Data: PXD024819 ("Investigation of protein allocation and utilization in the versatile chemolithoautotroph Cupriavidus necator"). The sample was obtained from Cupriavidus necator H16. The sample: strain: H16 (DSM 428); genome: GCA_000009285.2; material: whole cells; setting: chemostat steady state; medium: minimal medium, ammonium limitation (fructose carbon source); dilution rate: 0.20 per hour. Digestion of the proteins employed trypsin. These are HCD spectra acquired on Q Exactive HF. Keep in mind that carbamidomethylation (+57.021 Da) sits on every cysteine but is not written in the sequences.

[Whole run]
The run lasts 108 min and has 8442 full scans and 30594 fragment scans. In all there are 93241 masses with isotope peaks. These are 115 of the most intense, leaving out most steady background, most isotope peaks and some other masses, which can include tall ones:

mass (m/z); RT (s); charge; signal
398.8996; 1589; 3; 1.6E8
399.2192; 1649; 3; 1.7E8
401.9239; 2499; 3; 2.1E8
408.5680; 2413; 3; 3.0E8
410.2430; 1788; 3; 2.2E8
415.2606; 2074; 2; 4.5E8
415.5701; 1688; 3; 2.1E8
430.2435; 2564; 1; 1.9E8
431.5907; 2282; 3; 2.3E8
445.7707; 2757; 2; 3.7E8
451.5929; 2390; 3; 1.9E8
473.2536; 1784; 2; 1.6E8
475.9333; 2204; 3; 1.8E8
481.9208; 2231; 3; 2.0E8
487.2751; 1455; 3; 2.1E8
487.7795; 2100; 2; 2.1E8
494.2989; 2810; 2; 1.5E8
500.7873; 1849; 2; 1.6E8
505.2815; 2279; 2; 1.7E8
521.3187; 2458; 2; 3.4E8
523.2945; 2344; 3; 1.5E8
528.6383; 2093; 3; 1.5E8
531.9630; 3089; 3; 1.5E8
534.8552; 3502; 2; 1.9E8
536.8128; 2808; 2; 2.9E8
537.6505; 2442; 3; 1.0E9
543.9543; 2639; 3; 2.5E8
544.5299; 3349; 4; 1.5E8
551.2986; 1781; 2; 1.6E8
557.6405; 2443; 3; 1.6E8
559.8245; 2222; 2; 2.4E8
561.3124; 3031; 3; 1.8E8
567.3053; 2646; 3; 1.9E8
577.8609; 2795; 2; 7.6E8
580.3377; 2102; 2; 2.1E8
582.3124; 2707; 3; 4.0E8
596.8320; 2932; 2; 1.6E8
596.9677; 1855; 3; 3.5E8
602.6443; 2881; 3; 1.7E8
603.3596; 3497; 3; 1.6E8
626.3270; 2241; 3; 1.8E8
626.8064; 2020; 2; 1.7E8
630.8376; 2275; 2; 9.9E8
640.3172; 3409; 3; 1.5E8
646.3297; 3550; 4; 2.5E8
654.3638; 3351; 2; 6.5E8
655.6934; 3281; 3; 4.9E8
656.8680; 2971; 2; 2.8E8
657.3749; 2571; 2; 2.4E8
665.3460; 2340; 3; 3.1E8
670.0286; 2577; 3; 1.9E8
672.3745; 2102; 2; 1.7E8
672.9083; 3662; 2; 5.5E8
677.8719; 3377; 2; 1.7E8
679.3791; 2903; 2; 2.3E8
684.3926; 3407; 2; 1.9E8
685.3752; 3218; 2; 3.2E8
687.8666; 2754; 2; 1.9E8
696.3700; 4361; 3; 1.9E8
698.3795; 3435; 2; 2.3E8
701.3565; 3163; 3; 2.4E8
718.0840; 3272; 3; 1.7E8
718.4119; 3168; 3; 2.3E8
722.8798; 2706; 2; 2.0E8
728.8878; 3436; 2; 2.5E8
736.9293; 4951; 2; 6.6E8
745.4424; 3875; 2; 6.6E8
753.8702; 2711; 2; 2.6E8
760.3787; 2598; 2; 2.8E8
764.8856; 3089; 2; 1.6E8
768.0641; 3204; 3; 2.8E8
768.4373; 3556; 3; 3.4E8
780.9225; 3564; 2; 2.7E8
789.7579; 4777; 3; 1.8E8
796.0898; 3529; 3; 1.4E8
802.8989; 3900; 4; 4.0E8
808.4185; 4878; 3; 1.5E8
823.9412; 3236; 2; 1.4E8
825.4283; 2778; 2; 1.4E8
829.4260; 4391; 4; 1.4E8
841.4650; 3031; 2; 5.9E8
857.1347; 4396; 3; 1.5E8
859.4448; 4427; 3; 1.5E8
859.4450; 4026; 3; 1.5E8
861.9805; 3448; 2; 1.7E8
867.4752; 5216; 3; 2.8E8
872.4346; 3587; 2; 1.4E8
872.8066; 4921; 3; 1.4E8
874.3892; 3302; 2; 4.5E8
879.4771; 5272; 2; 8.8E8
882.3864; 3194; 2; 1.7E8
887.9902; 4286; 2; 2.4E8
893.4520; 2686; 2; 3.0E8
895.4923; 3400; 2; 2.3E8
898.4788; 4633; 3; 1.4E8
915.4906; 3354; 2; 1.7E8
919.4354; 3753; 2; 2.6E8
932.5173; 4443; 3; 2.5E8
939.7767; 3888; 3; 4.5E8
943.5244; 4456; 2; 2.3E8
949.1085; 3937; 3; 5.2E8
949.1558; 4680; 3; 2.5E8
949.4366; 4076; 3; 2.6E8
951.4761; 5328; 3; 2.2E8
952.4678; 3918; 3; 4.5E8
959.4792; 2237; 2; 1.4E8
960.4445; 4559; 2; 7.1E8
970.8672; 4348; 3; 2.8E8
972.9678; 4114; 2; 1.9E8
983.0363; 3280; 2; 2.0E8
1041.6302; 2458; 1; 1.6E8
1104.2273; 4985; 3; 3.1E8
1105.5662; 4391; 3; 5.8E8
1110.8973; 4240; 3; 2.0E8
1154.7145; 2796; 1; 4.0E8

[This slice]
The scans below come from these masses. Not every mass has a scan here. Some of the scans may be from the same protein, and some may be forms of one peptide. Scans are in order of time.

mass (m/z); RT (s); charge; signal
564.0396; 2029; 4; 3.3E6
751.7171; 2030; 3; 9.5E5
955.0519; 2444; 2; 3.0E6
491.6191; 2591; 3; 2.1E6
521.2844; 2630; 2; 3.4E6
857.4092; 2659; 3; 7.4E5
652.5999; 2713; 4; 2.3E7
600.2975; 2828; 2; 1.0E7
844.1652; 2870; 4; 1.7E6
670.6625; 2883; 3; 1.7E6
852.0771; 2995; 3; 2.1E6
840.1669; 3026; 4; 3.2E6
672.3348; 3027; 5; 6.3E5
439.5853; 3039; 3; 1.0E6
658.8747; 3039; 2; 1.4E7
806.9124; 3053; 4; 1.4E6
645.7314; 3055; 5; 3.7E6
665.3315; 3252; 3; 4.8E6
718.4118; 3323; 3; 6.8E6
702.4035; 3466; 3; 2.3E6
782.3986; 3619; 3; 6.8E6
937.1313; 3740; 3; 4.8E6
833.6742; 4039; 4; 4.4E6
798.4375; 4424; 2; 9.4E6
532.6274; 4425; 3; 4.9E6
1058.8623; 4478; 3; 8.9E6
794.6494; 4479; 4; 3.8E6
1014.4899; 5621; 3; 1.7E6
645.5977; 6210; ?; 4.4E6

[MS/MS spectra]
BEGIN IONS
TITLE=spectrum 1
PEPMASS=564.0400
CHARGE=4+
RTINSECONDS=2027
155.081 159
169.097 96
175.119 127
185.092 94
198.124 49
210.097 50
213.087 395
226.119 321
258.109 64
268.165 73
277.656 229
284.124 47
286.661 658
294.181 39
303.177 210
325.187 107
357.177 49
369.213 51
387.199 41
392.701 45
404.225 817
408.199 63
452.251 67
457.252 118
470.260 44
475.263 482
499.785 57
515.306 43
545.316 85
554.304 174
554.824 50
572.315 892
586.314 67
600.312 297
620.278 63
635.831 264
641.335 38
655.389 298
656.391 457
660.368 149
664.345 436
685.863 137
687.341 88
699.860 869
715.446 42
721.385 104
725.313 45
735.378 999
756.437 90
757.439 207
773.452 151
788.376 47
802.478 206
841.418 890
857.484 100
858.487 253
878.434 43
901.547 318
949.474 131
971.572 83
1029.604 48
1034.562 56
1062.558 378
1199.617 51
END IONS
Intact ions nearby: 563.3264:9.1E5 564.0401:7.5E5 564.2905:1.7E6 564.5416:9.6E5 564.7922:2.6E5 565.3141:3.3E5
Best match: SGTRFDTLALHAGAAPDPATGAR
Chance of being right: 0.99
Source protein: O-Acetylhomoserine sulfhydrylase (metY1, Q0KC18)
Peak identities: [(169.097, "int AP"), (175.119, "y1"), (185.092, "int PD-CO"), (213.087, "int PD"), (277.656, "y6-H2O^2+"), (284.124, "int APD"), (286.661, "y6^2+"), (303.177, "y3"), (387.199, "y4-NH3"), (392.701, "y8^2+"), (404.225, "y4"), (457.252, "y5-H2O"), (475.263, "y5"), (554.304, "y6-H2O"), (572.315, "y6"), (600.312, "b11^2+"), (635.831, "b12^2+"), (664.345, "b13^2+"), (687.341, "y7"), (699.860, "b14^2+"), (735.378, "b15^2+"), (841.418, "b17^2+"), (878.434, "b8"), (949.474, "b9"), (1034.562, "a10"), (1062.558, "b10"), (1199.617, "b11")]

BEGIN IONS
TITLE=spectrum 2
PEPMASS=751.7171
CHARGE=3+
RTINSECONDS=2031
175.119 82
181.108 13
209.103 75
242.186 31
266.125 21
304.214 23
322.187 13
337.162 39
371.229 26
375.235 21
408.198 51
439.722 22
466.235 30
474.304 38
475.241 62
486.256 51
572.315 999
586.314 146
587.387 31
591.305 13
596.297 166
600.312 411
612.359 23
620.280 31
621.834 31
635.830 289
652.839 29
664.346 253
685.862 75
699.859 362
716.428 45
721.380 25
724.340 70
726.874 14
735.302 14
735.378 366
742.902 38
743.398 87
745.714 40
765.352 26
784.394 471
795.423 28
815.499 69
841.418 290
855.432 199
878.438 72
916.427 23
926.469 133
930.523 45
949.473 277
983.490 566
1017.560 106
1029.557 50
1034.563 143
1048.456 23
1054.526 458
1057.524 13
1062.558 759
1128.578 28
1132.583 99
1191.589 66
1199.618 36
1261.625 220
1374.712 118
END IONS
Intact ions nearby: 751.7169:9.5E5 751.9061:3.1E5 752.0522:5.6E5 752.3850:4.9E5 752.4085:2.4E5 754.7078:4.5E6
The same neutral mass as scan 1, at another charge and at about the same time. Shared peaks include scan 1's b11^2+, b12^2+, b13^2+, b14^2+, b15^2+, b17^2+, y1 and y6.
Best match: SGTRFDTLALHAGAAPDPATGAR
Chance of being right: 0.99
Source protein: O-Acetylhomoserine sulfhydrylase (metY1, Q0KC18)
Peak identities: [(175.119, "y1"), (181.108, "int HA-CO"), (209.103, "int HA"), (266.125, "int HAG"), (322.187, "int ALH"), (337.162, "int HAGA"), (439.722, "b8^2+"), (466.235, "b9-H2O^2+"), (475.241, "b9^2+"), (572.315, "y6"), (591.305, "b11-H2O^2+"), (596.297, "y13^2+"), (600.312, "b11^2+"), (635.830, "b12^2+"), (652.839, "y14^2+"), (664.346, "b13^2+"), (699.859, "b14^2+"), (735.378, "b15^2+"), (745.714, "prec-H2O^3+"), (765.352, "b7"), (784.394, "y8"), (795.423, "y17^2+"), (841.418, "b17^2+"), (855.432, "y9"), (878.438, "b8"), (926.469, "y10"), (949.473, "b9"), (983.490, "y11"), (1034.563, "a10"), (1054.526, "y12"), (1062.558, "b10"), (1191.589, "y13"), (1199.618, "b11")]

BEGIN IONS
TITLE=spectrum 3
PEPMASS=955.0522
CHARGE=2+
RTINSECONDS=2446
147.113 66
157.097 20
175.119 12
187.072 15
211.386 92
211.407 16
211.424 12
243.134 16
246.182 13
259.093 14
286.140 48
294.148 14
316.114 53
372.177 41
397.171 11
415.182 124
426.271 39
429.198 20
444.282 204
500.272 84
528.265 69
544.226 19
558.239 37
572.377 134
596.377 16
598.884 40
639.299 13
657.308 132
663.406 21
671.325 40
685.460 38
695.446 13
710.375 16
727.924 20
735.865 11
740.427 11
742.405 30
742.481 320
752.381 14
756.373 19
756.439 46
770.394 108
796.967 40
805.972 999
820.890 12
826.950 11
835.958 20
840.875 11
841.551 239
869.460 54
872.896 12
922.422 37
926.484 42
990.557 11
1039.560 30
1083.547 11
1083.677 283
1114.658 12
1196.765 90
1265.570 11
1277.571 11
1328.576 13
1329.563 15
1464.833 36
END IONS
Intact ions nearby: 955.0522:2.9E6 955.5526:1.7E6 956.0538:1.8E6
Best match: no reliable match

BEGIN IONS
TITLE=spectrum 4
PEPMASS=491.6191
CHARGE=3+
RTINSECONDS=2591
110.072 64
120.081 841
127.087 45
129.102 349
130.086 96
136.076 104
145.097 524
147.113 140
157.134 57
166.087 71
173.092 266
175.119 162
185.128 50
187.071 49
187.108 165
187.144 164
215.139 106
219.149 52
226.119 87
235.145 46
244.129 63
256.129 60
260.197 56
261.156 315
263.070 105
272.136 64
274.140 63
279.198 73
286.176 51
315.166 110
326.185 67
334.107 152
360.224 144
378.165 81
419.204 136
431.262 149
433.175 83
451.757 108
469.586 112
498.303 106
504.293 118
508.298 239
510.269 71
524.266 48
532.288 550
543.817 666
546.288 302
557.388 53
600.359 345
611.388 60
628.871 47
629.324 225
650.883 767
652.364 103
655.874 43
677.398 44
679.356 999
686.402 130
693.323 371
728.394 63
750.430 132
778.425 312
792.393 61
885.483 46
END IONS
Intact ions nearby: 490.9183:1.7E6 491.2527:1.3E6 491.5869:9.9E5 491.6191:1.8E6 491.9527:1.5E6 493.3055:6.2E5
Best match: TATLALTEDLIRR
Chance of being right: 0.99
Source protein: Succinyl-diaminopimelate desuccinylase (dapE, Q0KA02)
Peak identities: [(145.097, "a2"), (173.092, "b2"), (175.119, "y1"), (256.129, "b3-H2O"), (274.140, "b3"), (279.198, "y4^2+"), (286.176, "int ATL"), (451.757, "y7^2+"), (498.303, "int DLIR"), (508.298, "y8^2+"), (543.817, "y9^2+"), (557.388, "y4"), (600.359, "y10^2+"), (650.883, "y11^2+"), (677.398, "y12-H2O^2+"), (686.402, "y12^2+"), (885.483, "y7-NH3")]
Probable second peptide in the scan: DRFLFVM[Oxidation]DAVNK/3 at m/z 490.92, with y1 147.113, y2 261.156, b2 272.136, y3 360.224, b3 419.204, y4 431.262, b4 532.288, y5 546.288, b5 679.356, y6 693.323, b6 778.425, y7 792.393

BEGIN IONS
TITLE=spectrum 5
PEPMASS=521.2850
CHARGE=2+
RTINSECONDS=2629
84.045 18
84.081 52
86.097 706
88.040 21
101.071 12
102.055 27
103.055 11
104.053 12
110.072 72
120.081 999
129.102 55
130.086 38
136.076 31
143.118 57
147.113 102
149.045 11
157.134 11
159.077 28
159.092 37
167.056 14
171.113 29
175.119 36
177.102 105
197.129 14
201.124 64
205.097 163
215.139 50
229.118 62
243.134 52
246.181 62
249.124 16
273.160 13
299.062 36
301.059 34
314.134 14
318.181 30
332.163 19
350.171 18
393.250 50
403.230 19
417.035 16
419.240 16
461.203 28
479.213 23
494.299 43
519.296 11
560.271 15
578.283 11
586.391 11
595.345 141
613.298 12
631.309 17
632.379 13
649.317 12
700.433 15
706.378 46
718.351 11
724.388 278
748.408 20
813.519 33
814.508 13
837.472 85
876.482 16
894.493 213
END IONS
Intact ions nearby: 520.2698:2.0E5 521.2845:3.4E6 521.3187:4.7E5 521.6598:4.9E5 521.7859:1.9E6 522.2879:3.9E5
Best match: FGIETTFVK
Chance of being right: 0.99
Source protein: O-Acetylhomoserine sulfhydrylase (metY1, Q0KC18)
Peak identities: [(84.045, "E-H2O immonium"), (84.081, "K-NH3 immonium"), (86.097, "L/I immonium"), (102.055, "E immonium"), (120.081, "F immonium"), (129.102, "y1-H2O"), (130.086, "y1-NH3"), (143.118, "int GI-CO"), (147.113, "y1"), (171.113, "int GI"), (177.102, "a2"), (205.097, "b2"), (215.139, "int IE-CO"), (243.134, "int IE"), (246.181, "y2"), (249.124, "int TF"), (318.181, "b3"), (332.163, "int TTF-H2O"), (350.171, "int TTF"), (393.250, "y3"), (419.240, "y7^2+"), (479.213, "int ETTF"), (494.299, "y4"), (595.345, "y5"), (631.309, "b6-H2O"), (649.317, "b6"), (706.378, "y6-H2O"), (724.388, "y6"), (837.472, "y7"), (876.482, "y8-H2O"), (894.493, "y8")]

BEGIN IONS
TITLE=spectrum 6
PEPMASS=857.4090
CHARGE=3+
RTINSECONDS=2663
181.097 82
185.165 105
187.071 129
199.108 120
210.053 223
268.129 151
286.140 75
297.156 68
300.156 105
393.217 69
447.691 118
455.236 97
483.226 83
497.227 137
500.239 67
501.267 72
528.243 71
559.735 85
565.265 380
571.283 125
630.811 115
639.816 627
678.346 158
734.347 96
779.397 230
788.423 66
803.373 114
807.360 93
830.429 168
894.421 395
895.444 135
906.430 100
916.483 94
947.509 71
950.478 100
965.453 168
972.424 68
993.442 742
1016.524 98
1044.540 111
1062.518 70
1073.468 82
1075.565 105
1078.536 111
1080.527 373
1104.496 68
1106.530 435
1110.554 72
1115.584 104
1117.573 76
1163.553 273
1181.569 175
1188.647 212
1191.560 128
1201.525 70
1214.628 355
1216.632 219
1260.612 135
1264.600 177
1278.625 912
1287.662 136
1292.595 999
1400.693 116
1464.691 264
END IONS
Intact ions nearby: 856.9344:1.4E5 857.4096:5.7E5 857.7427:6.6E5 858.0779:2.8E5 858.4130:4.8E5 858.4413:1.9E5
Best match: GERLDYCVIGEPTSVDTLGDM[Oxidation]VK
Chance of being right: 0.99
Source protein: Succinyl-diaminopimelate desuccinylase (dapE, Q0KA02)
Peak identities: [(181.097, "int PT-H2O"), (187.071, "b2"), (199.108, "int PT"), (268.129, "int PTS-H2O"), (286.140, "int PTS"), (300.156, "int IGE"), (393.217, "y3"), (447.691, "b7^2+"), (497.227, "b8^2+"), (501.267, "y5-CH4SO"), (565.265, "y5"), (571.283, "b5"), (630.811, "y12-H2O^2+"), (639.816, "y12^2+"), (678.346, "y6"), (734.347, "b6"), (779.397, "y7"), (830.429, "y8-CH4SO"), (894.421, "y8"), (965.453, "a8"), (993.442, "b8"), (1016.524, "y10-CH4SO"), (1062.518, "y10-H2O"), (1078.536, "a9"), (1080.527, "y10"), (1106.530, "b9"), (1117.573, "y11-CH4SO"), (1163.553, "b10"), (1181.569, "y11"), (1214.628, "y12-CH4SO"), (1260.612, "y12-H2O"), (1264.600, "a11"), (1278.625, "y12"), (1292.595, "b11"), (1400.693, "y14-CH4SO"), (1464.691, "y14")]

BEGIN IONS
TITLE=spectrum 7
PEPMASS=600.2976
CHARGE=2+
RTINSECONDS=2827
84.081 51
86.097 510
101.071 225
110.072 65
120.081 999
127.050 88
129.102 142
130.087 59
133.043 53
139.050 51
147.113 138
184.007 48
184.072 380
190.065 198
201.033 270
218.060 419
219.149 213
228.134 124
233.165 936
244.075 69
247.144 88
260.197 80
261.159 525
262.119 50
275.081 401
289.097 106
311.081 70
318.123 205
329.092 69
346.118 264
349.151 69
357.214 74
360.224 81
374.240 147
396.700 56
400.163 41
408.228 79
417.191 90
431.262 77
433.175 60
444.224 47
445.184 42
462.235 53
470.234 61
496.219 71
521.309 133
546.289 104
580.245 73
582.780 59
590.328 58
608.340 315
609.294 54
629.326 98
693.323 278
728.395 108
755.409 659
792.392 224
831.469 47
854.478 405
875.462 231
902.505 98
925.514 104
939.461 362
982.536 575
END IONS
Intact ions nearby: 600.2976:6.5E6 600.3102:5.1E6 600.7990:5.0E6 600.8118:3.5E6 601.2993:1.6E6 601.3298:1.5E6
Best match: GCGAVFSFNLK
Chance of being right: 0.99
Source protein: O-Acetylhomoserine sulfhydrylase (metY1, Q0KC18)
Peak identities: [(84.081, "K-NH3 immonium"), (86.097, "L/I immonium"), (120.081, "F immonium"), (129.102, "y1-H2O"), (130.087, "y1-NH3"), (133.043, "C(cam) immonium"), (147.113, "y1"), (190.065, "a2"), (218.060, "b2"), (219.149, "int VF-CO"), (228.134, "int NL"), (247.144, "int VF"), (260.197, "y2"), (262.119, "int FN"), (275.081, "b3"), (289.097, "int CGA"), (318.123, "a4"), (346.118, "b4"), (349.151, "int SFN"), (357.214, "y3-NH3"), (374.240, "y3"), (417.191, "a5"), (445.184, "b5"), (462.235, "int SFNL"), (496.219, "int FSFN"), (521.309, "y4"), (590.328, "y5-H2O"), (608.340, "y5"), (755.409, "y6"), (854.478, "y7"), (925.514, "y8"), (982.536, "y9")]
Probable second peptide in the scan: FLFVM[Oxidation]DAVNK/2 at m/z 600.31, with b2 261.159, y3 360.224, b3 408.228, y4 431.262, y5 546.289, y6 693.323, y7 792.392, b8 939.461

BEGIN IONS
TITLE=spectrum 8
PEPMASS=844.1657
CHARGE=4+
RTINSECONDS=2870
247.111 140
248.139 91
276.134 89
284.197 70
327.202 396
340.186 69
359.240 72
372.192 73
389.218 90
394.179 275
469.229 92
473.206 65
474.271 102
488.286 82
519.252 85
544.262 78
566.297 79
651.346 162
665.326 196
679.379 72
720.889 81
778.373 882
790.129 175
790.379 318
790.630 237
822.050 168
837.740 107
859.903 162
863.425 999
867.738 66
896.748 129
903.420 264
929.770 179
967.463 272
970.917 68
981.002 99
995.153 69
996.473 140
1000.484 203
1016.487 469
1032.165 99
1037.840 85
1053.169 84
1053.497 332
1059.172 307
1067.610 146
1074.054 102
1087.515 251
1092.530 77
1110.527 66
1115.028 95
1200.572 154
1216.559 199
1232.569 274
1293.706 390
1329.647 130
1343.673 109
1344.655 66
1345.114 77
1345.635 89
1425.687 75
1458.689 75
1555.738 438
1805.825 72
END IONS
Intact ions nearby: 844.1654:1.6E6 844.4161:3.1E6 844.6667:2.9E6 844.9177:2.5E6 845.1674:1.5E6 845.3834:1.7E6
Best match: VVQFLVSHPM[Oxidation]VESVSYPELESHPDYELAR
Chance of being right: 0.99
Source protein: O-Acetylhomoserine sulfhydrylase (metY1, Q0KC18)
Peak identities: [(247.111, "int M[Oxidation]V"), (248.139, "int QF-CO"), (276.134, "int QF"), (327.202, "b3"), (340.186, "int PEL"), (359.240, "y3"), (389.218, "int QFL"), (469.229, "int PELE"), (473.206, "int PM[Oxidation]VE"), (474.271, "b4"), (488.286, "y4"), (519.252, "y13^3+"), (544.262, "y9^2+"), (651.346, "y5"), (665.326, "y11^2+"), (778.373, "y13^2+"), (822.050, "y21^3+"), (837.740, "b22^3+"), (859.903, "y14^2+"), (863.425, "y7"), (867.738, "y22^3+"), (896.748, "y23^3+"), (903.420, "y15^2+"), (929.770, "y24^3+"), (967.463, "y25^3+"), (996.473, "y17^2+"), (1000.484, "y8"), (1016.487, "y26^3+"), (1059.172, "y27^3+"), (1087.515, "y9"), (1110.527, "y19^2+"), (1200.572, "y21-CH4SO^2+"), (1216.559, "y10"), (1232.569, "y21^2+"), (1329.647, "y11"), (1458.689, "y12"), (1555.738, "y13"), (1805.825, "y15")]

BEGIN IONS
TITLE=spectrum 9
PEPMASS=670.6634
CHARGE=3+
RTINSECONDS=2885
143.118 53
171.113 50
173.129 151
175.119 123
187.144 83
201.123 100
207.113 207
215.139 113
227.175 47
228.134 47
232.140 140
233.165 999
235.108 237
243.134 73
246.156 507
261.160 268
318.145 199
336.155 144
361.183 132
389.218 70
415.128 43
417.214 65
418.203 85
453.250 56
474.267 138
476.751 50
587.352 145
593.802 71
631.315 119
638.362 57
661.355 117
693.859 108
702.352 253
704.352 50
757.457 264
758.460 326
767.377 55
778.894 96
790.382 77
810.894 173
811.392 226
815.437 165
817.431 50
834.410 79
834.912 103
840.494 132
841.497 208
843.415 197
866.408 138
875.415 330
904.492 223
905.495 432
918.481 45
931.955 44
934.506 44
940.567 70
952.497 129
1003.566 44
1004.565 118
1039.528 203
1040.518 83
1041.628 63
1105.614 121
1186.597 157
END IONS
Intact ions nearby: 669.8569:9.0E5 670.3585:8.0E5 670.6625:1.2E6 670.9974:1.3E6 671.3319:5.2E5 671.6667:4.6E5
Best match: FIESM[Oxidation]SLFSHLANVGDAR
Chance of being right: 0.99
Source protein: O-Acetylhomoserine sulfhydrylase (metY1, Q0KC18)
Peak identities: [(173.129, "int SL-CO"), (175.119, "y1"), (201.123, "int SL"), (207.113, "int FS-CO"), (215.139, "int IE-CO"), (233.165, "a2"), (235.108, "int FS"), (243.134, "int IE"), (246.156, "y2"), (261.160, "b2"), (361.183, "y3"), (418.203, "y4"), (476.751, "y9^2+"), (593.802, "y11^2+"), (631.315, "y6"), (693.859, "y13^2+"), (702.352, "y7"), (767.377, "y14^2+"), (778.894, "y15-CH4SO^2+"), (810.894, "y15^2+"), (811.392, "y15^2+ isotope"), (815.437, "y8"), (843.415, "y16-CH4SO^2+"), (866.408, "y16-H2O^2+"), (875.415, "y16^2+"), (931.955, "y17^2+"), (952.497, "y9"), (1039.528, "y10"), (1186.597, "y11")]

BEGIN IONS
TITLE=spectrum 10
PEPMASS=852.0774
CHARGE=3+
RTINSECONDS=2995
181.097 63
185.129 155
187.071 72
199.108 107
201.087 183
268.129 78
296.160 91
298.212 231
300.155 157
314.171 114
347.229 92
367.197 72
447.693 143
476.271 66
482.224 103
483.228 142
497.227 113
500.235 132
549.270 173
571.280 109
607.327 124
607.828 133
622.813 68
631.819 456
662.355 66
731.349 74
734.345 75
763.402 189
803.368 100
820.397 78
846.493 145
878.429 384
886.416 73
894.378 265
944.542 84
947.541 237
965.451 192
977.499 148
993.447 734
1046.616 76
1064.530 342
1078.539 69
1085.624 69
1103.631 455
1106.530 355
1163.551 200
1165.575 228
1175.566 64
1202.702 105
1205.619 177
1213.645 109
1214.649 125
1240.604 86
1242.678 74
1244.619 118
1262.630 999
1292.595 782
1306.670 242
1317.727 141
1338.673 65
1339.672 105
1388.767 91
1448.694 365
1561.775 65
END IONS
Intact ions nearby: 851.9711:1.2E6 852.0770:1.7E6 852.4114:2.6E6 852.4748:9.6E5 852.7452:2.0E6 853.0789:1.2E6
Compared with scan 6, the neutral mass is about 15.99 Da lighter. Shared peaks include that scan's b5, b6, b7^2+, b8, b8^2+, b9, b10 and b11. Shifted by that mass: that scan's y5 to 549.270, y6 to 662.355, y7 to 763.402, y8 to 878.429, y10 to 1064.530.
Best match: GERLDYCVIGEPTSVDTLGDMVK
Chance of being right: 0.99
Source protein: Succinyl-diaminopimelate desuccinylase (dapE, Q0KA02)
Peak identities: [(181.097, "int PT-H2O"), (187.071, "b2"), (199.108, "int PT"), (300.155, "int IGE"), (447.693, "b7^2+"), (497.227, "b8^2+"), (500.235, "int PTSVD"), (549.270, "y5"), (571.280, "b5"), (622.813, "y12-H2O^2+"), (631.819, "y12^2+"), (662.355, "y6"), (734.345, "b6"), (763.402, "y7"), (878.429, "y8"), (894.378, "b7"), (965.451, "a8"), (977.499, "y9"), (993.447, "b8"), (1064.530, "y10"), (1078.539, "a9"), (1106.530, "b9"), (1163.551, "b10"), (1165.575, "y11"), (1175.566, "y21-H2O^2+"), (1244.619, "y12-H2O"), (1262.630, "y12"), (1292.595, "b11"), (1448.694, "y14"), (1561.775, "y15")]
Probable second peptide in the scan: IALVTGGM[Oxidation]GGLGEAISIK/2 at m/z 851.97, with b2 185.129, b3 298.212, y3 347.229, y10 944.542, y13 1205.619, y14 1306.670

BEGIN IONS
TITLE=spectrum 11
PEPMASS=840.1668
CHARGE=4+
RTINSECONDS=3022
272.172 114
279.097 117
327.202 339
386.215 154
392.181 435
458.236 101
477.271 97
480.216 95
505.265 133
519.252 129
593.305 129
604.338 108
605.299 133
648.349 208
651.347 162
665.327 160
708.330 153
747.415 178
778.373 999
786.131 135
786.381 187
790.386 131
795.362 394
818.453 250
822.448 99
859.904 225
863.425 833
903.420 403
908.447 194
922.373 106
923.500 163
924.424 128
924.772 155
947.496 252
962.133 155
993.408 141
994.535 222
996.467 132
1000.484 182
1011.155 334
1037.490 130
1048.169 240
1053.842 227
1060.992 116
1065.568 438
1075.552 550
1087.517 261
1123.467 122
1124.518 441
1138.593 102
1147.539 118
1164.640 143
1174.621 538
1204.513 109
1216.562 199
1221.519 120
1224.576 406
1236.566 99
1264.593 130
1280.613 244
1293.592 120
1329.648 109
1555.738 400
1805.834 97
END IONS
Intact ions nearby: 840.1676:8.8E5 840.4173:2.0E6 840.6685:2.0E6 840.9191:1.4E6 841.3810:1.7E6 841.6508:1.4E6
Relative to scan 8, the neutral mass is about 16.00 Da lighter. Recurring here: that scan's y11^2+, y13, y13^2+, y13^3+, y14^2+, y15, y15^2+ and y17^2+. Moved by the same mass, divided by the ion's charge: that scan's y21^2+ to 1224.576, y25^3+ to 962.133, y26^3+ to 1011.155, y27^3+ to 1053.842.
Best match: VVQFLVSHPMVESVSYPELESHPDYELAR
Chance of being right: 0.99
Source protein: O-Acetylhomoserine sulfhydrylase (metY1, Q0KC18)
Peak identities: [(327.202, "b3"), (519.252, "y13^3+"), (651.347, "y5"), (665.327, "y11^2+"), (778.373, "y13^2+"), (859.904, "y14^2+"), (863.425, "y7"), (903.420, "y15^2+"), (962.133, "y25^3+"), (996.467, "y17^2+"), (1000.484, "y8"), (1011.155, "y26^3+"), (1053.842, "y27^3+"), (1060.992, "y18^2+"), (1087.517, "y9"), (1216.562, "y10"), (1224.576, "y21^2+"), (1329.648, "y11"), (1555.738, "y13"), (1805.834, "y15")]
Probable second peptide in the scan: YDLIVQEAVYVNPR/2 at m/z 839.94, with y2 272.172, b2 279.097, y3 386.215, b3 392.181, b4 505.265, b5 604.338, y5 648.349, y6 747.415, y7 818.453, y8 947.496, y9 1075.552, y10 1174.621

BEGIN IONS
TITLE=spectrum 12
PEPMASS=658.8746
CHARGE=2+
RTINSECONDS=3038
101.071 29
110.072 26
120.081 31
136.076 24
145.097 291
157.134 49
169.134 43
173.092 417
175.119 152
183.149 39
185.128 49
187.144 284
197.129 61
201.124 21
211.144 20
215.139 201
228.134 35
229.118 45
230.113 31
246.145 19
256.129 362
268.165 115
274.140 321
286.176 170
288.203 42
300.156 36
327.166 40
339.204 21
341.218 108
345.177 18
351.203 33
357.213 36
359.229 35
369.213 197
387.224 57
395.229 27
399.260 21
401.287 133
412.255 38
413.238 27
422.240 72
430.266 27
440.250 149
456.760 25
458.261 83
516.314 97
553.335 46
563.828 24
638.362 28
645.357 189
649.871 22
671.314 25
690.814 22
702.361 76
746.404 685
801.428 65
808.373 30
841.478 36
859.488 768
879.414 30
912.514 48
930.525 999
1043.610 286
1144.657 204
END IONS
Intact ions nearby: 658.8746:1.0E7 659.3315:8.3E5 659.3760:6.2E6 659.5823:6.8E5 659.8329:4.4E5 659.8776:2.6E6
Compared with scan 4, this peptide measures about 156.10 Da lighter. The peaks in common include scan 4's b2, b3 and y1. Moved by the same mass: that scan's y4 to 401.287 (y3 here).
Best match: TATLALTEDLIR
Chance of being right: 0.99
Source protein: Succinyl-diaminopimelate desuccinylase (dapE, Q0KA02)
Peak identities: [(145.097, "a2"), (157.134, "int LA-CO"), (173.092, "b2"), (175.119, "y1"), (185.128, "int LA"), (187.144, "int TL-CO"), (197.129, "int TL-H2O"), (201.124, "int DL-CO"), (215.139, "int TL"), (229.118, "int DL"), (246.145, "a3"), (256.129, "b3-H2O"), (268.165, "int ATL-H2O"), (274.140, "b3"), (286.176, "int ATL"), (288.203, "y2"), (357.213, "int ATLA"), (359.229, "a4"), (369.213, "b4-H2O"), (387.224, "b4"), (399.260, "int TLAL"), (401.287, "y3"), (430.266, "a5"), (440.250, "b5-H2O"), (456.760, "y8-H2O^2+"), (458.261, "b5"), (516.314, "y4"), (553.335, "b6-H2O"), (563.828, "y10-H2O^2+"), (645.357, "y5"), (649.871, "prec-H2O^2+"), (746.404, "y6"), (801.428, "b8"), (841.478, "y7-H2O"), (859.488, "y7"), (912.514, "y8-H2O"), (930.525, "y8"), (1043.610, "y9"), (1144.657, "y10")]

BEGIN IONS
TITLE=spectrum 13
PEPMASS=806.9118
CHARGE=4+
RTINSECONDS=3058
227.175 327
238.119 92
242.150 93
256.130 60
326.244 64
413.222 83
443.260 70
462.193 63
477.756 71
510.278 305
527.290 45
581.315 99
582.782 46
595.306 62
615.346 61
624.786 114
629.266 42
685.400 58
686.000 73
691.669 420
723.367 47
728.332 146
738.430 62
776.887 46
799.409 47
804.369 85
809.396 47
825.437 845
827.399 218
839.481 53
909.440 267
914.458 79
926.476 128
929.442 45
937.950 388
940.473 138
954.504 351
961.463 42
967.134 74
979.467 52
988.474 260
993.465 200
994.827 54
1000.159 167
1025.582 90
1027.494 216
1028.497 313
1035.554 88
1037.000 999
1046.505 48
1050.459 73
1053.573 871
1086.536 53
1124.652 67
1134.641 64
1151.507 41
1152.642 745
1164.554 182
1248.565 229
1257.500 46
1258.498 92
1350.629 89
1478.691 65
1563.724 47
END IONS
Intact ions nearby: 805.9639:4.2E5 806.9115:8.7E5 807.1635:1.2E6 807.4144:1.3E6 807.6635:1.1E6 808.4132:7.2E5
Best match: LLVFAGHTDVVPTGPLEQWHSDPFAPTHR
Chance of being right: 0.99
Source protein: Succinyl-diaminopimelate desuccinylase (dapE, Q0KA02)
Peak identities: [(227.175, "b2"), (238.119, "int PTG-H2O"), (256.130, "int PTG"), (326.244, "b3"), (413.222, "y3"), (477.756, "b9^2+"), (510.278, "y4"), (527.290, "b10^2+"), (581.315, "y5"), (582.782, "y10^2+"), (595.306, "int PTGPLE"), (691.669, "y18^3+"), (738.430, "b7"), (804.369, "y13^2+"), (825.437, "y7"), (839.481, "b8"), (909.440, "y15^2+"), (929.442, "y16-NH3^2+"), (937.950, "y16^2+"), (954.504, "b9"), (967.134, "y26^3+"), (979.467, "y17-H2O^2+"), (988.474, "y17^2+"), (1000.159, "y27^3+"), (1025.582, "a10"), (1027.494, "y9"), (1028.497, "y18-NH3^2+"), (1035.554, "b10-H2O"), (1037.000, "y18^2+"), (1053.573, "b10"), (1086.536, "y19^2+"), (1124.652, "a11"), (1134.641, "b11-H2O"), (1152.642, "b11"), (1164.554, "y10"), (1350.629, "y11"), (1478.691, "y12")]

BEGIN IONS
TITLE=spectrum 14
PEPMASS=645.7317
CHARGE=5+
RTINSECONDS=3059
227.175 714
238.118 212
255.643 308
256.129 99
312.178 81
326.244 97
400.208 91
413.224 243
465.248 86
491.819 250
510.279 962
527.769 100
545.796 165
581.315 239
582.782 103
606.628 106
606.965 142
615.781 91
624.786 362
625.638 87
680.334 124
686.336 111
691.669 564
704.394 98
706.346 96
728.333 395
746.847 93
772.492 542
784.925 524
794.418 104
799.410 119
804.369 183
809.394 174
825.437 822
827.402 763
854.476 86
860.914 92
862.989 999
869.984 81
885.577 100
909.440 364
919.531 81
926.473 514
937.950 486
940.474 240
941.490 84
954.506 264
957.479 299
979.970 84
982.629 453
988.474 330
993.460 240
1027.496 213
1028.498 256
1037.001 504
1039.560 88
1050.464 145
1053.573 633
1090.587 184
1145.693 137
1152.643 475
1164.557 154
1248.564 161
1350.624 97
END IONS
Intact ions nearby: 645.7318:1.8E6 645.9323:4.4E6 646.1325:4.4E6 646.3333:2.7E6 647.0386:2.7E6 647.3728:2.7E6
The same neutral mass as scan 13, at another charge and at about the same time. Shared peaks include that scan's y10^2+, y11, y13^2+, y15^2+, y16^2+, y17^2+, y18^2+ and y18^3+.
Best match: LLVFAGHTDVVPTGPLEQWHSDPFAPTHR
Chance of being right: 0.99
Source protein: Succinyl-diaminopimelate desuccinylase (dapE, Q0KA02)
Peak identities: [(227.175, "b2"), (238.118, "int PTG-H2O"), (255.643, "y4^2+"), (256.129, "int PTG"), (312.178, "y2"), (326.244, "b3"), (413.224, "y3"), (510.279, "y4"), (581.315, "y5"), (582.782, "y10^2+"), (606.628, "y15^3+"), (606.965, "y15^3+ isotope"), (625.638, "y16^3+"), (691.669, "y18^3+"), (804.369, "y13^2+"), (825.437, "y7"), (860.914, "y14^2+"), (909.440, "y15^2+"), (937.950, "y16^2+"), (954.506, "b9"), (979.970, "y17-NH3^2+"), (988.474, "y17^2+"), (1027.496, "y9"), (1028.498, "y9 isotope"), (1037.001, "y18^2+"), (1053.573, "b10"), (1152.643, "b11"), (1164.557, "y10"), (1350.624, "y11")]

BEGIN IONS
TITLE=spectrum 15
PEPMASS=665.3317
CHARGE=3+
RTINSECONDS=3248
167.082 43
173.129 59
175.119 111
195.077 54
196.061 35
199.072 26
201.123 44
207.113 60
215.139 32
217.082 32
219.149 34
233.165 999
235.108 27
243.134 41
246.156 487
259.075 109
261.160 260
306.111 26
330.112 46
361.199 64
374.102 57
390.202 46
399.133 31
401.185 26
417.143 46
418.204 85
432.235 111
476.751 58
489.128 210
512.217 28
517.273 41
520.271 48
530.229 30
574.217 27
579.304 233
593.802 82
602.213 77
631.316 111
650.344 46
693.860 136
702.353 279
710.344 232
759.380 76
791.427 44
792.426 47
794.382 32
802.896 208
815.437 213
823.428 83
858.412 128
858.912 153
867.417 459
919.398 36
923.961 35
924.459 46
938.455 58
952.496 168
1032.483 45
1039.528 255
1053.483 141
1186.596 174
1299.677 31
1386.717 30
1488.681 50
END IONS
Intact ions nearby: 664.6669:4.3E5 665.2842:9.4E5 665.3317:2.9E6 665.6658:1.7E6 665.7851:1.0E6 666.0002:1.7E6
Against scan 9, the neutral mass is about 16.00 Da lighter. The peaks in common include that scan's y7, y8, y9, y9^2+, y10, y11, y11^2+ and y13^2+. Moved by the same mass, divided by the ion's charge: scan 9's y14^2+ to 759.380, y15^2+ to 802.896, y16^2+ to 867.417, y17^2+ to 923.961.
Best match: FIESMSLFSHLANVGDAR
Chance of being right: 0.99
Source protein: O-Acetylhomoserine sulfhydrylase (metY1, Q0KC18)
Peak identities: [(173.129, "int SL-CO"), (175.119, "y1"), (199.072, "int ES-H2O"), (201.123, "int SL"), (207.113, "int FS-CO"), (215.139, "int IE-CO"), (217.082, "int ES"), (233.165, "a2"), (235.108, "int FS"), (243.134, "int IE"), (246.156, "y2"), (261.160, "b2"), (306.111, "int SMS"), (390.202, "b3"), (418.204, "y4"), (476.751, "y9^2+"), (517.273, "y5"), (520.271, "y10^2+"), (593.802, "y11^2+"), (631.316, "y6"), (650.344, "y12^2+"), (693.860, "y13^2+"), (702.353, "y7"), (759.380, "y14^2+"), (794.382, "y15-NH3^2+"), (802.896, "y15^2+"), (815.437, "y8"), (858.412, "y16-H2O^2+"), (858.912, "y16-NH3^2+"), (867.417, "y16^2+"), (923.961, "y17^2+"), (924.459, "y17^2+ isotope"), (952.496, "y9"), (1039.528, "y10"), (1186.596, "y11"), (1299.677, "y12"), (1386.717, "y13")]

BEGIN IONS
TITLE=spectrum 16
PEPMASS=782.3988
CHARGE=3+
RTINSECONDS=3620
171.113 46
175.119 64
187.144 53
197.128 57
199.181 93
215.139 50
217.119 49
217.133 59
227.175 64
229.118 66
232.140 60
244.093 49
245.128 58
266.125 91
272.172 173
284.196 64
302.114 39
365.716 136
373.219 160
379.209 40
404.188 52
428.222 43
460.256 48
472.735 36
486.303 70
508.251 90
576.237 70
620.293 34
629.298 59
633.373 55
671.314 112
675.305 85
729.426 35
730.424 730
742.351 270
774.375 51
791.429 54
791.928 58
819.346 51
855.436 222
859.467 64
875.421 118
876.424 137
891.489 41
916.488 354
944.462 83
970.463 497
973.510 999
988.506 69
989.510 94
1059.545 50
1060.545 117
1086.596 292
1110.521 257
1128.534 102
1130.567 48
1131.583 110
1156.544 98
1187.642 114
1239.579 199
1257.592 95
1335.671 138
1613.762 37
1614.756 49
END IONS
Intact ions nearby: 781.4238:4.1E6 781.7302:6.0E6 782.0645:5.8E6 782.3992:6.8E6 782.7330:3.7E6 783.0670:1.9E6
Best match: HQLEYALDWTLGGEPFLTPR via the M+2 peak
Chance of being right: 0.99
Source protein: Succinyl-diaminopimelate desuccinylase (dapE, Q0KA02)
Peak identities: [(171.113, "int LG"), (175.119, "y1"), (187.144, "int TL-CO"), (197.128, "int TL-H2O"), (215.139, "int TL"), (217.133, "int PF-CO"), (229.118, "int LD"), (244.093, "int GGE"), (245.128, "int PF"), (266.125, "b2"), (272.172, "y2"), (302.114, "int DW"), (365.716, "y6^2+"), (373.219, "y3"), (379.209, "b3"), (428.222, "b7^2+"), (486.303, "y4"), (508.251, "b4"), (620.293, "b10-H2O^2+"), (629.298, "b10^2+"), (633.373, "y5"), (671.314, "b5"), (730.424, "y6"), (742.351, "b6"), (855.436, "b7"), (859.467, "y7"), (916.488, "y8"), (970.463, "b8"), (973.510, "y9"), (1086.596, "y10"), (1156.544, "b9"), (1187.642, "y11"), (1239.579, "b10-H2O"), (1257.592, "b10"), (1613.762, "b14"), (1614.756, "b14 isotope")]

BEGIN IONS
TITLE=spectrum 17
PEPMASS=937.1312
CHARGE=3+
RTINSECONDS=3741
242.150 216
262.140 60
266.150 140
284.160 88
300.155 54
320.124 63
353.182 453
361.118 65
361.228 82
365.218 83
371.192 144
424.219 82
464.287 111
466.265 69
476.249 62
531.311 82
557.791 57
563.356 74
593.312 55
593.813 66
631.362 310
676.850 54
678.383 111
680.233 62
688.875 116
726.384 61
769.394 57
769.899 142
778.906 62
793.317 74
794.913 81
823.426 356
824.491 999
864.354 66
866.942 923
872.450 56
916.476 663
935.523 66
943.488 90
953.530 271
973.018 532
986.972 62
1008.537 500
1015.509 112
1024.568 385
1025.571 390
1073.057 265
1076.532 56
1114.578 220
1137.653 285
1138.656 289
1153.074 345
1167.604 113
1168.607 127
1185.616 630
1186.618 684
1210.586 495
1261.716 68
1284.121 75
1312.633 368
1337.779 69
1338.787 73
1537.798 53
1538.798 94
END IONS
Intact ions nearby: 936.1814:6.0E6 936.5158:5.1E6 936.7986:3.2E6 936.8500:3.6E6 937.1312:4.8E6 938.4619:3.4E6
Best match: ALGFDCEALVSGPDDFRVTNLWAVR via the M+1 peak
Chance of being right: 0.99
Source protein: Succinyl-diaminopimelate desuccinylase (dapE, Q0KA02)
Peak identities: [(242.150, "b3"), (320.124, "int GFD"), (361.118, "int CEA"), (631.362, "y10^2+"), (688.875, "y11^2+"), (793.317, "b7"), (794.913, "y13^2+"), (823.426, "y14^2+"), (864.354, "b8"), (866.942, "y15^2+"), (916.476, "y16^2+"), (973.018, "y17^2+"), (1008.537, "y18^2+"), (1073.057, "y19^2+"), (1153.074, "y20^2+"), (1210.586, "y21^2+"), (1261.716, "y10"), (1284.121, "y22^2+"), (1312.633, "y23^2+")]

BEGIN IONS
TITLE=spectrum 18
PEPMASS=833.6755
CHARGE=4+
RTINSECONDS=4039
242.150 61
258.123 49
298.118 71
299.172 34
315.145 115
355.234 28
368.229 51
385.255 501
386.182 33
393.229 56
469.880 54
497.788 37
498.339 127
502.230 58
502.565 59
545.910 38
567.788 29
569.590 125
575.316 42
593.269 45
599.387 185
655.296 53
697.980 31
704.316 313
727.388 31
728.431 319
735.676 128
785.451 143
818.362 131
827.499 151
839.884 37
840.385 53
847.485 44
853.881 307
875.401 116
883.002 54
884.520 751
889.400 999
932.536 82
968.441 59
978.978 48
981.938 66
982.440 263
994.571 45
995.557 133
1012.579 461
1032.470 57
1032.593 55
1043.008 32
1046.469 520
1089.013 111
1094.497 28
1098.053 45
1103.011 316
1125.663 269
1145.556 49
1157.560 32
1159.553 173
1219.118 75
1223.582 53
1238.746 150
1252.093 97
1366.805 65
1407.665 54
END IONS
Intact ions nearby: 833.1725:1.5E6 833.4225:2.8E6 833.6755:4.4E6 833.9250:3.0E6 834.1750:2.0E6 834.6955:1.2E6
Best match: REGLRDFGACMNPMAAWQLLQGVETLPLR via the M+2 peak
Chance of being right: 0.99
Source protein: O-Acetylhomoserine sulfhydrylase (metY1, Q0KC18)
Peak identities: [(242.150, "int QL"), (258.123, "int AW"), (299.172, "int LQG"), (315.145, "int WQ"), (355.234, "int QLL"), (368.229, "y3-NH3"), (385.255, "y3"), (386.182, "int AWQ"), (469.880, "b12^3+"), (497.788, "y9-H2O^2+"), (498.339, "y4"), (502.230, "b13^3+"), (502.565, "b13^3+ isotope"), (545.910, "b14^3+"), (569.590, "b15^3+"), (593.269, "b16^3+"), (599.387, "y5"), (655.296, "b17^3+"), (697.980, "b18^3+"), (704.316, "b12^2+"), (727.388, "b6"), (728.431, "y6"), (735.676, "b19^3+"), (818.362, "b14^2+"), (827.499, "y7"), (853.881, "b15^2+"), (884.520, "y8"), (889.400, "b16^2+"), (982.440, "b17^2+"), (994.571, "y9-H2O"), (995.557, "y9-NH3"), (1012.579, "y9"), (1046.469, "b18^2+"), (1094.497, "b19-NH3^2+"), (1103.011, "b19^2+"), (1125.663, "y10"), (1159.553, "b20^2+"), (1223.582, "b21^2+"), (1238.746, "y11"), (1252.093, "b22^2+"), (1366.805, "y12"), (1407.665, "b25-H2O^2+")]

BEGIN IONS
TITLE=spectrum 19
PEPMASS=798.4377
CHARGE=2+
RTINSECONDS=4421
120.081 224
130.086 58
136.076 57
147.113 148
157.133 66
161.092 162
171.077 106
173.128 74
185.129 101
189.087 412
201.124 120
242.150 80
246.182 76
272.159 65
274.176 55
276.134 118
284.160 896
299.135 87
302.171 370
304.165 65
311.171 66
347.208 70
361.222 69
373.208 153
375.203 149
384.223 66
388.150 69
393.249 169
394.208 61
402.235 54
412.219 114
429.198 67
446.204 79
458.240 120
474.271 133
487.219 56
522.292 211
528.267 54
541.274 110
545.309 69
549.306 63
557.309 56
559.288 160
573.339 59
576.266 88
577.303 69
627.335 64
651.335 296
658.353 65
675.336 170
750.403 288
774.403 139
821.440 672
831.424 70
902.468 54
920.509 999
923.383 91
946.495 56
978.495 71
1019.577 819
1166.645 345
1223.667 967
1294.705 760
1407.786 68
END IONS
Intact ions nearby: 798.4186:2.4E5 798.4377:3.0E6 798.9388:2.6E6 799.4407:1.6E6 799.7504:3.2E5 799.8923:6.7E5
Best match: TSIAGFVVAVEEFVK
Chance of being right: 0.99
Source protein: Succinyl-diaminopimelate desuccinylase (dapE, Q0KA02)
Peak identities: [(120.081, "F immonium"), (130.086, "y1-NH3"), (147.113, "y1"), (157.133, "int IA-CO"), (161.092, "a2"), (171.077, "b2-H2O"), (173.128, "int SI-CO"), (185.129, "int IA"), (189.087, "b2"), (201.124, "int SI"), (242.150, "int IAG"), (246.182, "y2"), (272.159, "int SIA"), (274.176, "a3"), (276.134, "int AGF"), (284.160, "b3-H2O"), (302.171, "b3"), (304.165, "int GFV"), (373.208, "b4"), (375.203, "int AGFV"), (393.249, "y3"), (412.219, "b5-H2O"), (429.198, "int AVEE"), (522.292, "y4"), (549.306, "a6"), (559.288, "b6-H2O"), (577.303, "b6"), (651.335, "y5"), (658.353, "b7-H2O"), (750.403, "y6"), (821.440, "y7"), (920.509, "y8"), (1019.577, "y9"), (1166.645, "y10"), (1223.667, "y11"), (1294.705, "y12"), (1407.786, "y13")]

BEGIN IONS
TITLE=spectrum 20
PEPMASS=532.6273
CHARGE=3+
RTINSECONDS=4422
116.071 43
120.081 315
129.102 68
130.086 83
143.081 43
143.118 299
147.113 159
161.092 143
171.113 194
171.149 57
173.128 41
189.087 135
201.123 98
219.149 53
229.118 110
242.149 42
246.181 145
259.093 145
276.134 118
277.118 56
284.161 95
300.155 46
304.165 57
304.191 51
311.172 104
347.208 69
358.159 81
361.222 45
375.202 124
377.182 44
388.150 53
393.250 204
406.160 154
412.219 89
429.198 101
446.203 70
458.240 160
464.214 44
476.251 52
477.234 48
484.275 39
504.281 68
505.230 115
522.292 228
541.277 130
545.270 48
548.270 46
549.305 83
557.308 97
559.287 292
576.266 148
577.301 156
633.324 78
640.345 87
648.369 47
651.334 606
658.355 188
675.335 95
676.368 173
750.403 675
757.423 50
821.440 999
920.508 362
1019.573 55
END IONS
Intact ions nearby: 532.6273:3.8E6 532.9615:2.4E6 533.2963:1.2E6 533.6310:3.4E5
Same neutral mass as scan 19, in a different charge state and at about the same time. The peaks in common include that scan's y2, y3, y4, y5, y6, y7, y8 and y9.
Best match: TSIAGFVVAVEEFVK
Chance of being right: 0.99
Source protein: Succinyl-diaminopimelate desuccinylase (dapE, Q0KA02)
Peak identities: [(120.081, "F immonium"), (129.102, "y1-H2O"), (130.086, "y1-NH3"), (143.118, "int VA-CO"), (147.113, "y1"), (161.092, "a2"), (171.113, "int VA"), (173.128, "int SI-CO"), (189.087, "b2"), (201.123, "int SI"), (229.118, "int VE"), (242.149, "int IAG"), (246.181, "y2"), (259.093, "int EE"), (276.134, "int AGF"), (277.118, "int EF"), (284.161, "b3-H2O"), (300.155, "int AVE"), (304.165, "int GFV"), (358.159, "int VEE"), (375.202, "int AGFV"), (388.150, "int EEF-H2O"), (393.250, "y3"), (406.160, "int EEF"), (412.219, "b5-H2O"), (429.198, "int AVEE"), (504.281, "y4-H2O"), (505.230, "int VEEF"), (522.292, "y4"), (549.305, "a6"), (559.287, "b6-H2O"), (577.301, "b6"), (633.324, "y5-H2O"), (648.369, "a7"), (651.334, "y5"), (658.355, "b7-H2O"), (676.368, "b7"), (750.403, "y6"), (757.423, "b8-H2O"), (821.440, "y7"), (920.508, "y8"), (1019.573, "y9")]

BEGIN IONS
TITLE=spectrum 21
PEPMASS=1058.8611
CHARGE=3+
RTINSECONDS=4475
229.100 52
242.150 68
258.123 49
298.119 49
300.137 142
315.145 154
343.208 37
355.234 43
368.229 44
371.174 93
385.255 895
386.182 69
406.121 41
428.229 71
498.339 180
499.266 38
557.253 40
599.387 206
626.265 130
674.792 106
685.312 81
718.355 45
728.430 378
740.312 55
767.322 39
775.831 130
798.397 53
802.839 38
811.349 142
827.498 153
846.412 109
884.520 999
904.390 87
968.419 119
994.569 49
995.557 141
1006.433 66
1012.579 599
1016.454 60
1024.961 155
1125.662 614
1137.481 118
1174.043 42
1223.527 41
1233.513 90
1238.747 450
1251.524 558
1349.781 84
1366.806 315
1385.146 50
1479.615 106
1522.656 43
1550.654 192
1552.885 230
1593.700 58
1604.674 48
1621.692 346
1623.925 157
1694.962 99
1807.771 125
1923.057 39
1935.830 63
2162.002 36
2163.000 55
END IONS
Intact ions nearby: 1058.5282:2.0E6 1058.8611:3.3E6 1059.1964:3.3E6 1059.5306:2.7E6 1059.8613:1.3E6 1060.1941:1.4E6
Best match: EGLRDFGACMNPMAAWQLLQGVETLPLR via the M+1 peak
Chance of being right: 0.99
Source protein: O-Acetylhomoserine sulfhydrylase (metY1, Q0KC18)
Peak identities: [(229.100, "int PM"), (242.150, "int QL"), (258.123, "int AW"), (300.137, "int PMA"), (315.145, "int WQ"), (355.234, "int QLL"), (368.229, "y3-NH3"), (371.174, "int PMAA"), (385.255, "y3"), (386.182, "int AWQ"), (406.121, "int CMN"), (428.229, "int WQL"), (498.339, "y4"), (499.266, "int AWQL"), (557.253, "int PMAAW"), (599.387, "y5"), (626.265, "b11^2+"), (674.792, "b12^2+"), (685.312, "int PMAAWQ"), (718.355, "b6"), (728.430, "y6"), (740.312, "b13^2+"), (767.322, "b14-NH3^2+"), (775.831, "b14^2+"), (802.839, "b15-NH3^2+"), (811.349, "b15^2+"), (827.498, "y7"), (846.412, "b8"), (884.520, "y8"), (904.390, "b16^2+"), (968.419, "b17^2+"), (994.569, "y9-H2O"), (995.557, "y9-NH3"), (1006.433, "b9"), (1012.579, "y9"), (1016.454, "b18-NH3^2+"), (1024.961, "b18^2+"), (1125.662, "y10"), (1137.481, "b10"), (1174.043, "b21^2+"), (1223.527, "a11"), (1233.513, "b11-H2O"), (1238.747, "y11"), (1251.524, "b11"), (1349.781, "y12-NH3"), (1366.806, "y12"), (1479.615, "b13"), (1522.656, "a14"), (1550.654, "b14"), (1552.885, "y13"), (1593.700, "a15"), (1604.674, "b15-NH3"), (1621.692, "b15"), (1623.925, "y14"), (1694.962, "y15"), (1807.771, "b16"), (1923.057, "y17"), (1935.830, "b17"), (2162.002, "b19"), (2163.000, "b19 isotope")]

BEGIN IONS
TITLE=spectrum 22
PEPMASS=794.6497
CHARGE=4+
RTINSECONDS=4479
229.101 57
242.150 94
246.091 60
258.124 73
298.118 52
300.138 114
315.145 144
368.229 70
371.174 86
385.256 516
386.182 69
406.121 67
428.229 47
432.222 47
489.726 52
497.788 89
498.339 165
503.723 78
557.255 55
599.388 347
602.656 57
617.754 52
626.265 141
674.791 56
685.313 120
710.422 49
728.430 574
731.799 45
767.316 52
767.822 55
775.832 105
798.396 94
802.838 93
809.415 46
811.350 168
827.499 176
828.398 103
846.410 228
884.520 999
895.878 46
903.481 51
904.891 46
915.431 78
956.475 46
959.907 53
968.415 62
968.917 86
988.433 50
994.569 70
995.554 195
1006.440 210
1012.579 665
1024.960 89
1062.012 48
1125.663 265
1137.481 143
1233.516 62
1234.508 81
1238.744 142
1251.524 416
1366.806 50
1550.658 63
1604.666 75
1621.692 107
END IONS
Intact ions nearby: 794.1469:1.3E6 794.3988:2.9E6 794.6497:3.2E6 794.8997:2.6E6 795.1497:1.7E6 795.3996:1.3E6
Best match: EGLRDFGACMNPMAAWQLLQGVETLPLR via the M+2 peak
Chance of being right: 0.99
Source protein: O-Acetylhomoserine sulfhydrylase (metY1, Q0KC18)
Peak identities: [(229.101, "int PM"), (242.150, "int QL"), (246.091, "int MN"), (258.124, "int AW"), (300.138, "int PMA"), (315.145, "int WQ"), (368.229, "y3-NH3"), (371.174, "int PMAA"), (385.256, "y3"), (386.182, "int AWQ"), (406.121, "int CMN"), (428.229, "int WQL"), (497.788, "y9-H2O^2+"), (498.339, "y4"), (503.723, "b9^2+"), (557.255, "int PMAAW"), (599.388, "y5"), (617.754, "b11-NH3^2+"), (626.265, "b11^2+"), (674.791, "b12^2+"), (685.313, "int PMAAWQ"), (710.422, "y6-H2O"), (728.430, "y6"), (731.799, "b13-NH3^2+"), (767.316, "b14-NH3^2+"), (767.822, "b14-NH3^2+ isotope"), (775.832, "b14^2+"), (802.838, "b15-NH3^2+"), (811.350, "b15^2+"), (827.499, "y7"), (828.398, "b8-H2O"), (846.410, "b8"), (884.520, "y8"), (895.878, "b16-NH3^2+"), (959.907, "b17-NH3^2+"), (968.415, "b17^2+"), (968.917, "b17^2+ isotope"), (988.433, "b9-H2O"), (994.569, "y9-H2O"), (995.554, "y9-NH3"), (1006.440, "b9"), (1012.579, "y9"), (1024.960, "b18^2+"), (1125.663, "y10"), (1137.481, "b10"), (1233.516, "b11-H2O"), (1234.508, "b11-NH3"), (1238.744, "y11"), (1251.524, "b11"), (1366.806, "y12"), (1550.658, "b14"), (1604.666, "b15-NH3"), (1621.692, "b15")]

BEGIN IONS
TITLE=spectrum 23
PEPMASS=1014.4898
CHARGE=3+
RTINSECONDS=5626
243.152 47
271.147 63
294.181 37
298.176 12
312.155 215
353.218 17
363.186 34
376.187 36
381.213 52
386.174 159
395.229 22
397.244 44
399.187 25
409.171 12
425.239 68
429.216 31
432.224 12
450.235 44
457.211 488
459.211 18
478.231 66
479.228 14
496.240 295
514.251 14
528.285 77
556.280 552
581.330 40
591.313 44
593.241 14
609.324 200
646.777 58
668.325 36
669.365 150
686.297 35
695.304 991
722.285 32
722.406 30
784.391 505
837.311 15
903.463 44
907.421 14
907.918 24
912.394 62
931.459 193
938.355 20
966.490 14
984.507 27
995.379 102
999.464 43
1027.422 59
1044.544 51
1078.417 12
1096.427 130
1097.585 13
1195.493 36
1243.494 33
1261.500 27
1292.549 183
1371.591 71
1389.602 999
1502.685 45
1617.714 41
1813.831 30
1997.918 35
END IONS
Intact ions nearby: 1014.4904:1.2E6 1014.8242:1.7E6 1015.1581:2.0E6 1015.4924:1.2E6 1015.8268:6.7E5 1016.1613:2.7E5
Best match: no confident match

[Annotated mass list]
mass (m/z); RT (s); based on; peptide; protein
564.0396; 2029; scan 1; SGTRFDTLALHAGAAPDPATGAR; metY1
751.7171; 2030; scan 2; SGTRFDTLALHAGAAPDPATGAR; metY1
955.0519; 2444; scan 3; unassigned; -
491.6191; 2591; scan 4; TATLALTEDLIRR; dapE
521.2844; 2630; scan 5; FGIETTFVK; metY1
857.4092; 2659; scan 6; GERLDYCVIGEPTSVDTLGDM[Oxidation]VK; dapE
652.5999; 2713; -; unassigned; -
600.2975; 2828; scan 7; GCGAVFSFNLK; metY1
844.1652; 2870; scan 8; VVQFLVSHPM[Oxidation]VESVSYPELESHPDYELAR; metY1
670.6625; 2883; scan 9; FIESM[Oxidation]SLFSHLANVGDAR; metY1
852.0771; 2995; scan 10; GERLDYCVIGEPTSVDTLGDMVK; dapE
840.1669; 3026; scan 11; VVQFLVSHPMVESVSYPELESHPDYELAR; metY1
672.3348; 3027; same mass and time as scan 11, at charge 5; VVQFLVSHPMVESVSYPELESHPDYELAR; metY1
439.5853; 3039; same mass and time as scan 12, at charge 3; TATLALTEDLIR; dapE
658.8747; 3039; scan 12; TATLALTEDLIR; dapE
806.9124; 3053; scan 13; LLVFAGHTDVVPTGPLEQWHSDPFAPTHR; dapE
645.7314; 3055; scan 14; LLVFAGHTDVVPTGPLEQWHSDPFAPTHR; dapE
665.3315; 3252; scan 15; FIESMSLFSHLANVGDAR; metY1
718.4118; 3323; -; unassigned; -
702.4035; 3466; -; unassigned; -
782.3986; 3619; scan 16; HQLEYALDWTLGGEPFLTPR via the M+2 peak; dapE
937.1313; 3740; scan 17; ALGFDCEALVSGPDDFRVTNLWAVR via the M+1 peak; dapE
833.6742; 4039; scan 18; REGLRDFGACMNPMAAWQLLQGVETLPLR via the M+2 peak; metY1
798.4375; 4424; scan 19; TSIAGFVVAVEEFVK; dapE
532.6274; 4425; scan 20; TSIAGFVVAVEEFVK; dapE
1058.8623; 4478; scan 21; EGLRDFGACMNPMAAWQLLQGVETLPLR via the M+1 peak; metY1
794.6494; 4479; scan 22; EGLRDFGACMNPMAAWQLLQGVETLPLR via the M+2 peak; metY1
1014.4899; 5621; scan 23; unassigned; -
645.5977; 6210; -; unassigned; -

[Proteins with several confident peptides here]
- Scans 1, 2, 5, 7, 8, 9, 11, 15, 18, 21 and 22: 7 peptides of O-Acetylhomoserine sulfhydrylase (metY1, Q0KC18). These scans cover residues 2-24, 124-132, 264-292, 303-331, 337-347 and 356-373 of its 436 residues.
- Scans 4, 6, 10, 12, 13, 14, 16, 17, 19 and 20: 7 peptides of Succinyl-diaminopimelate desuccinylase (dapE, Q0KA02). These scans cover residues 2-14, 34-58, 68-96, 110-124, 160-182 and 286-305 of its 383 residues.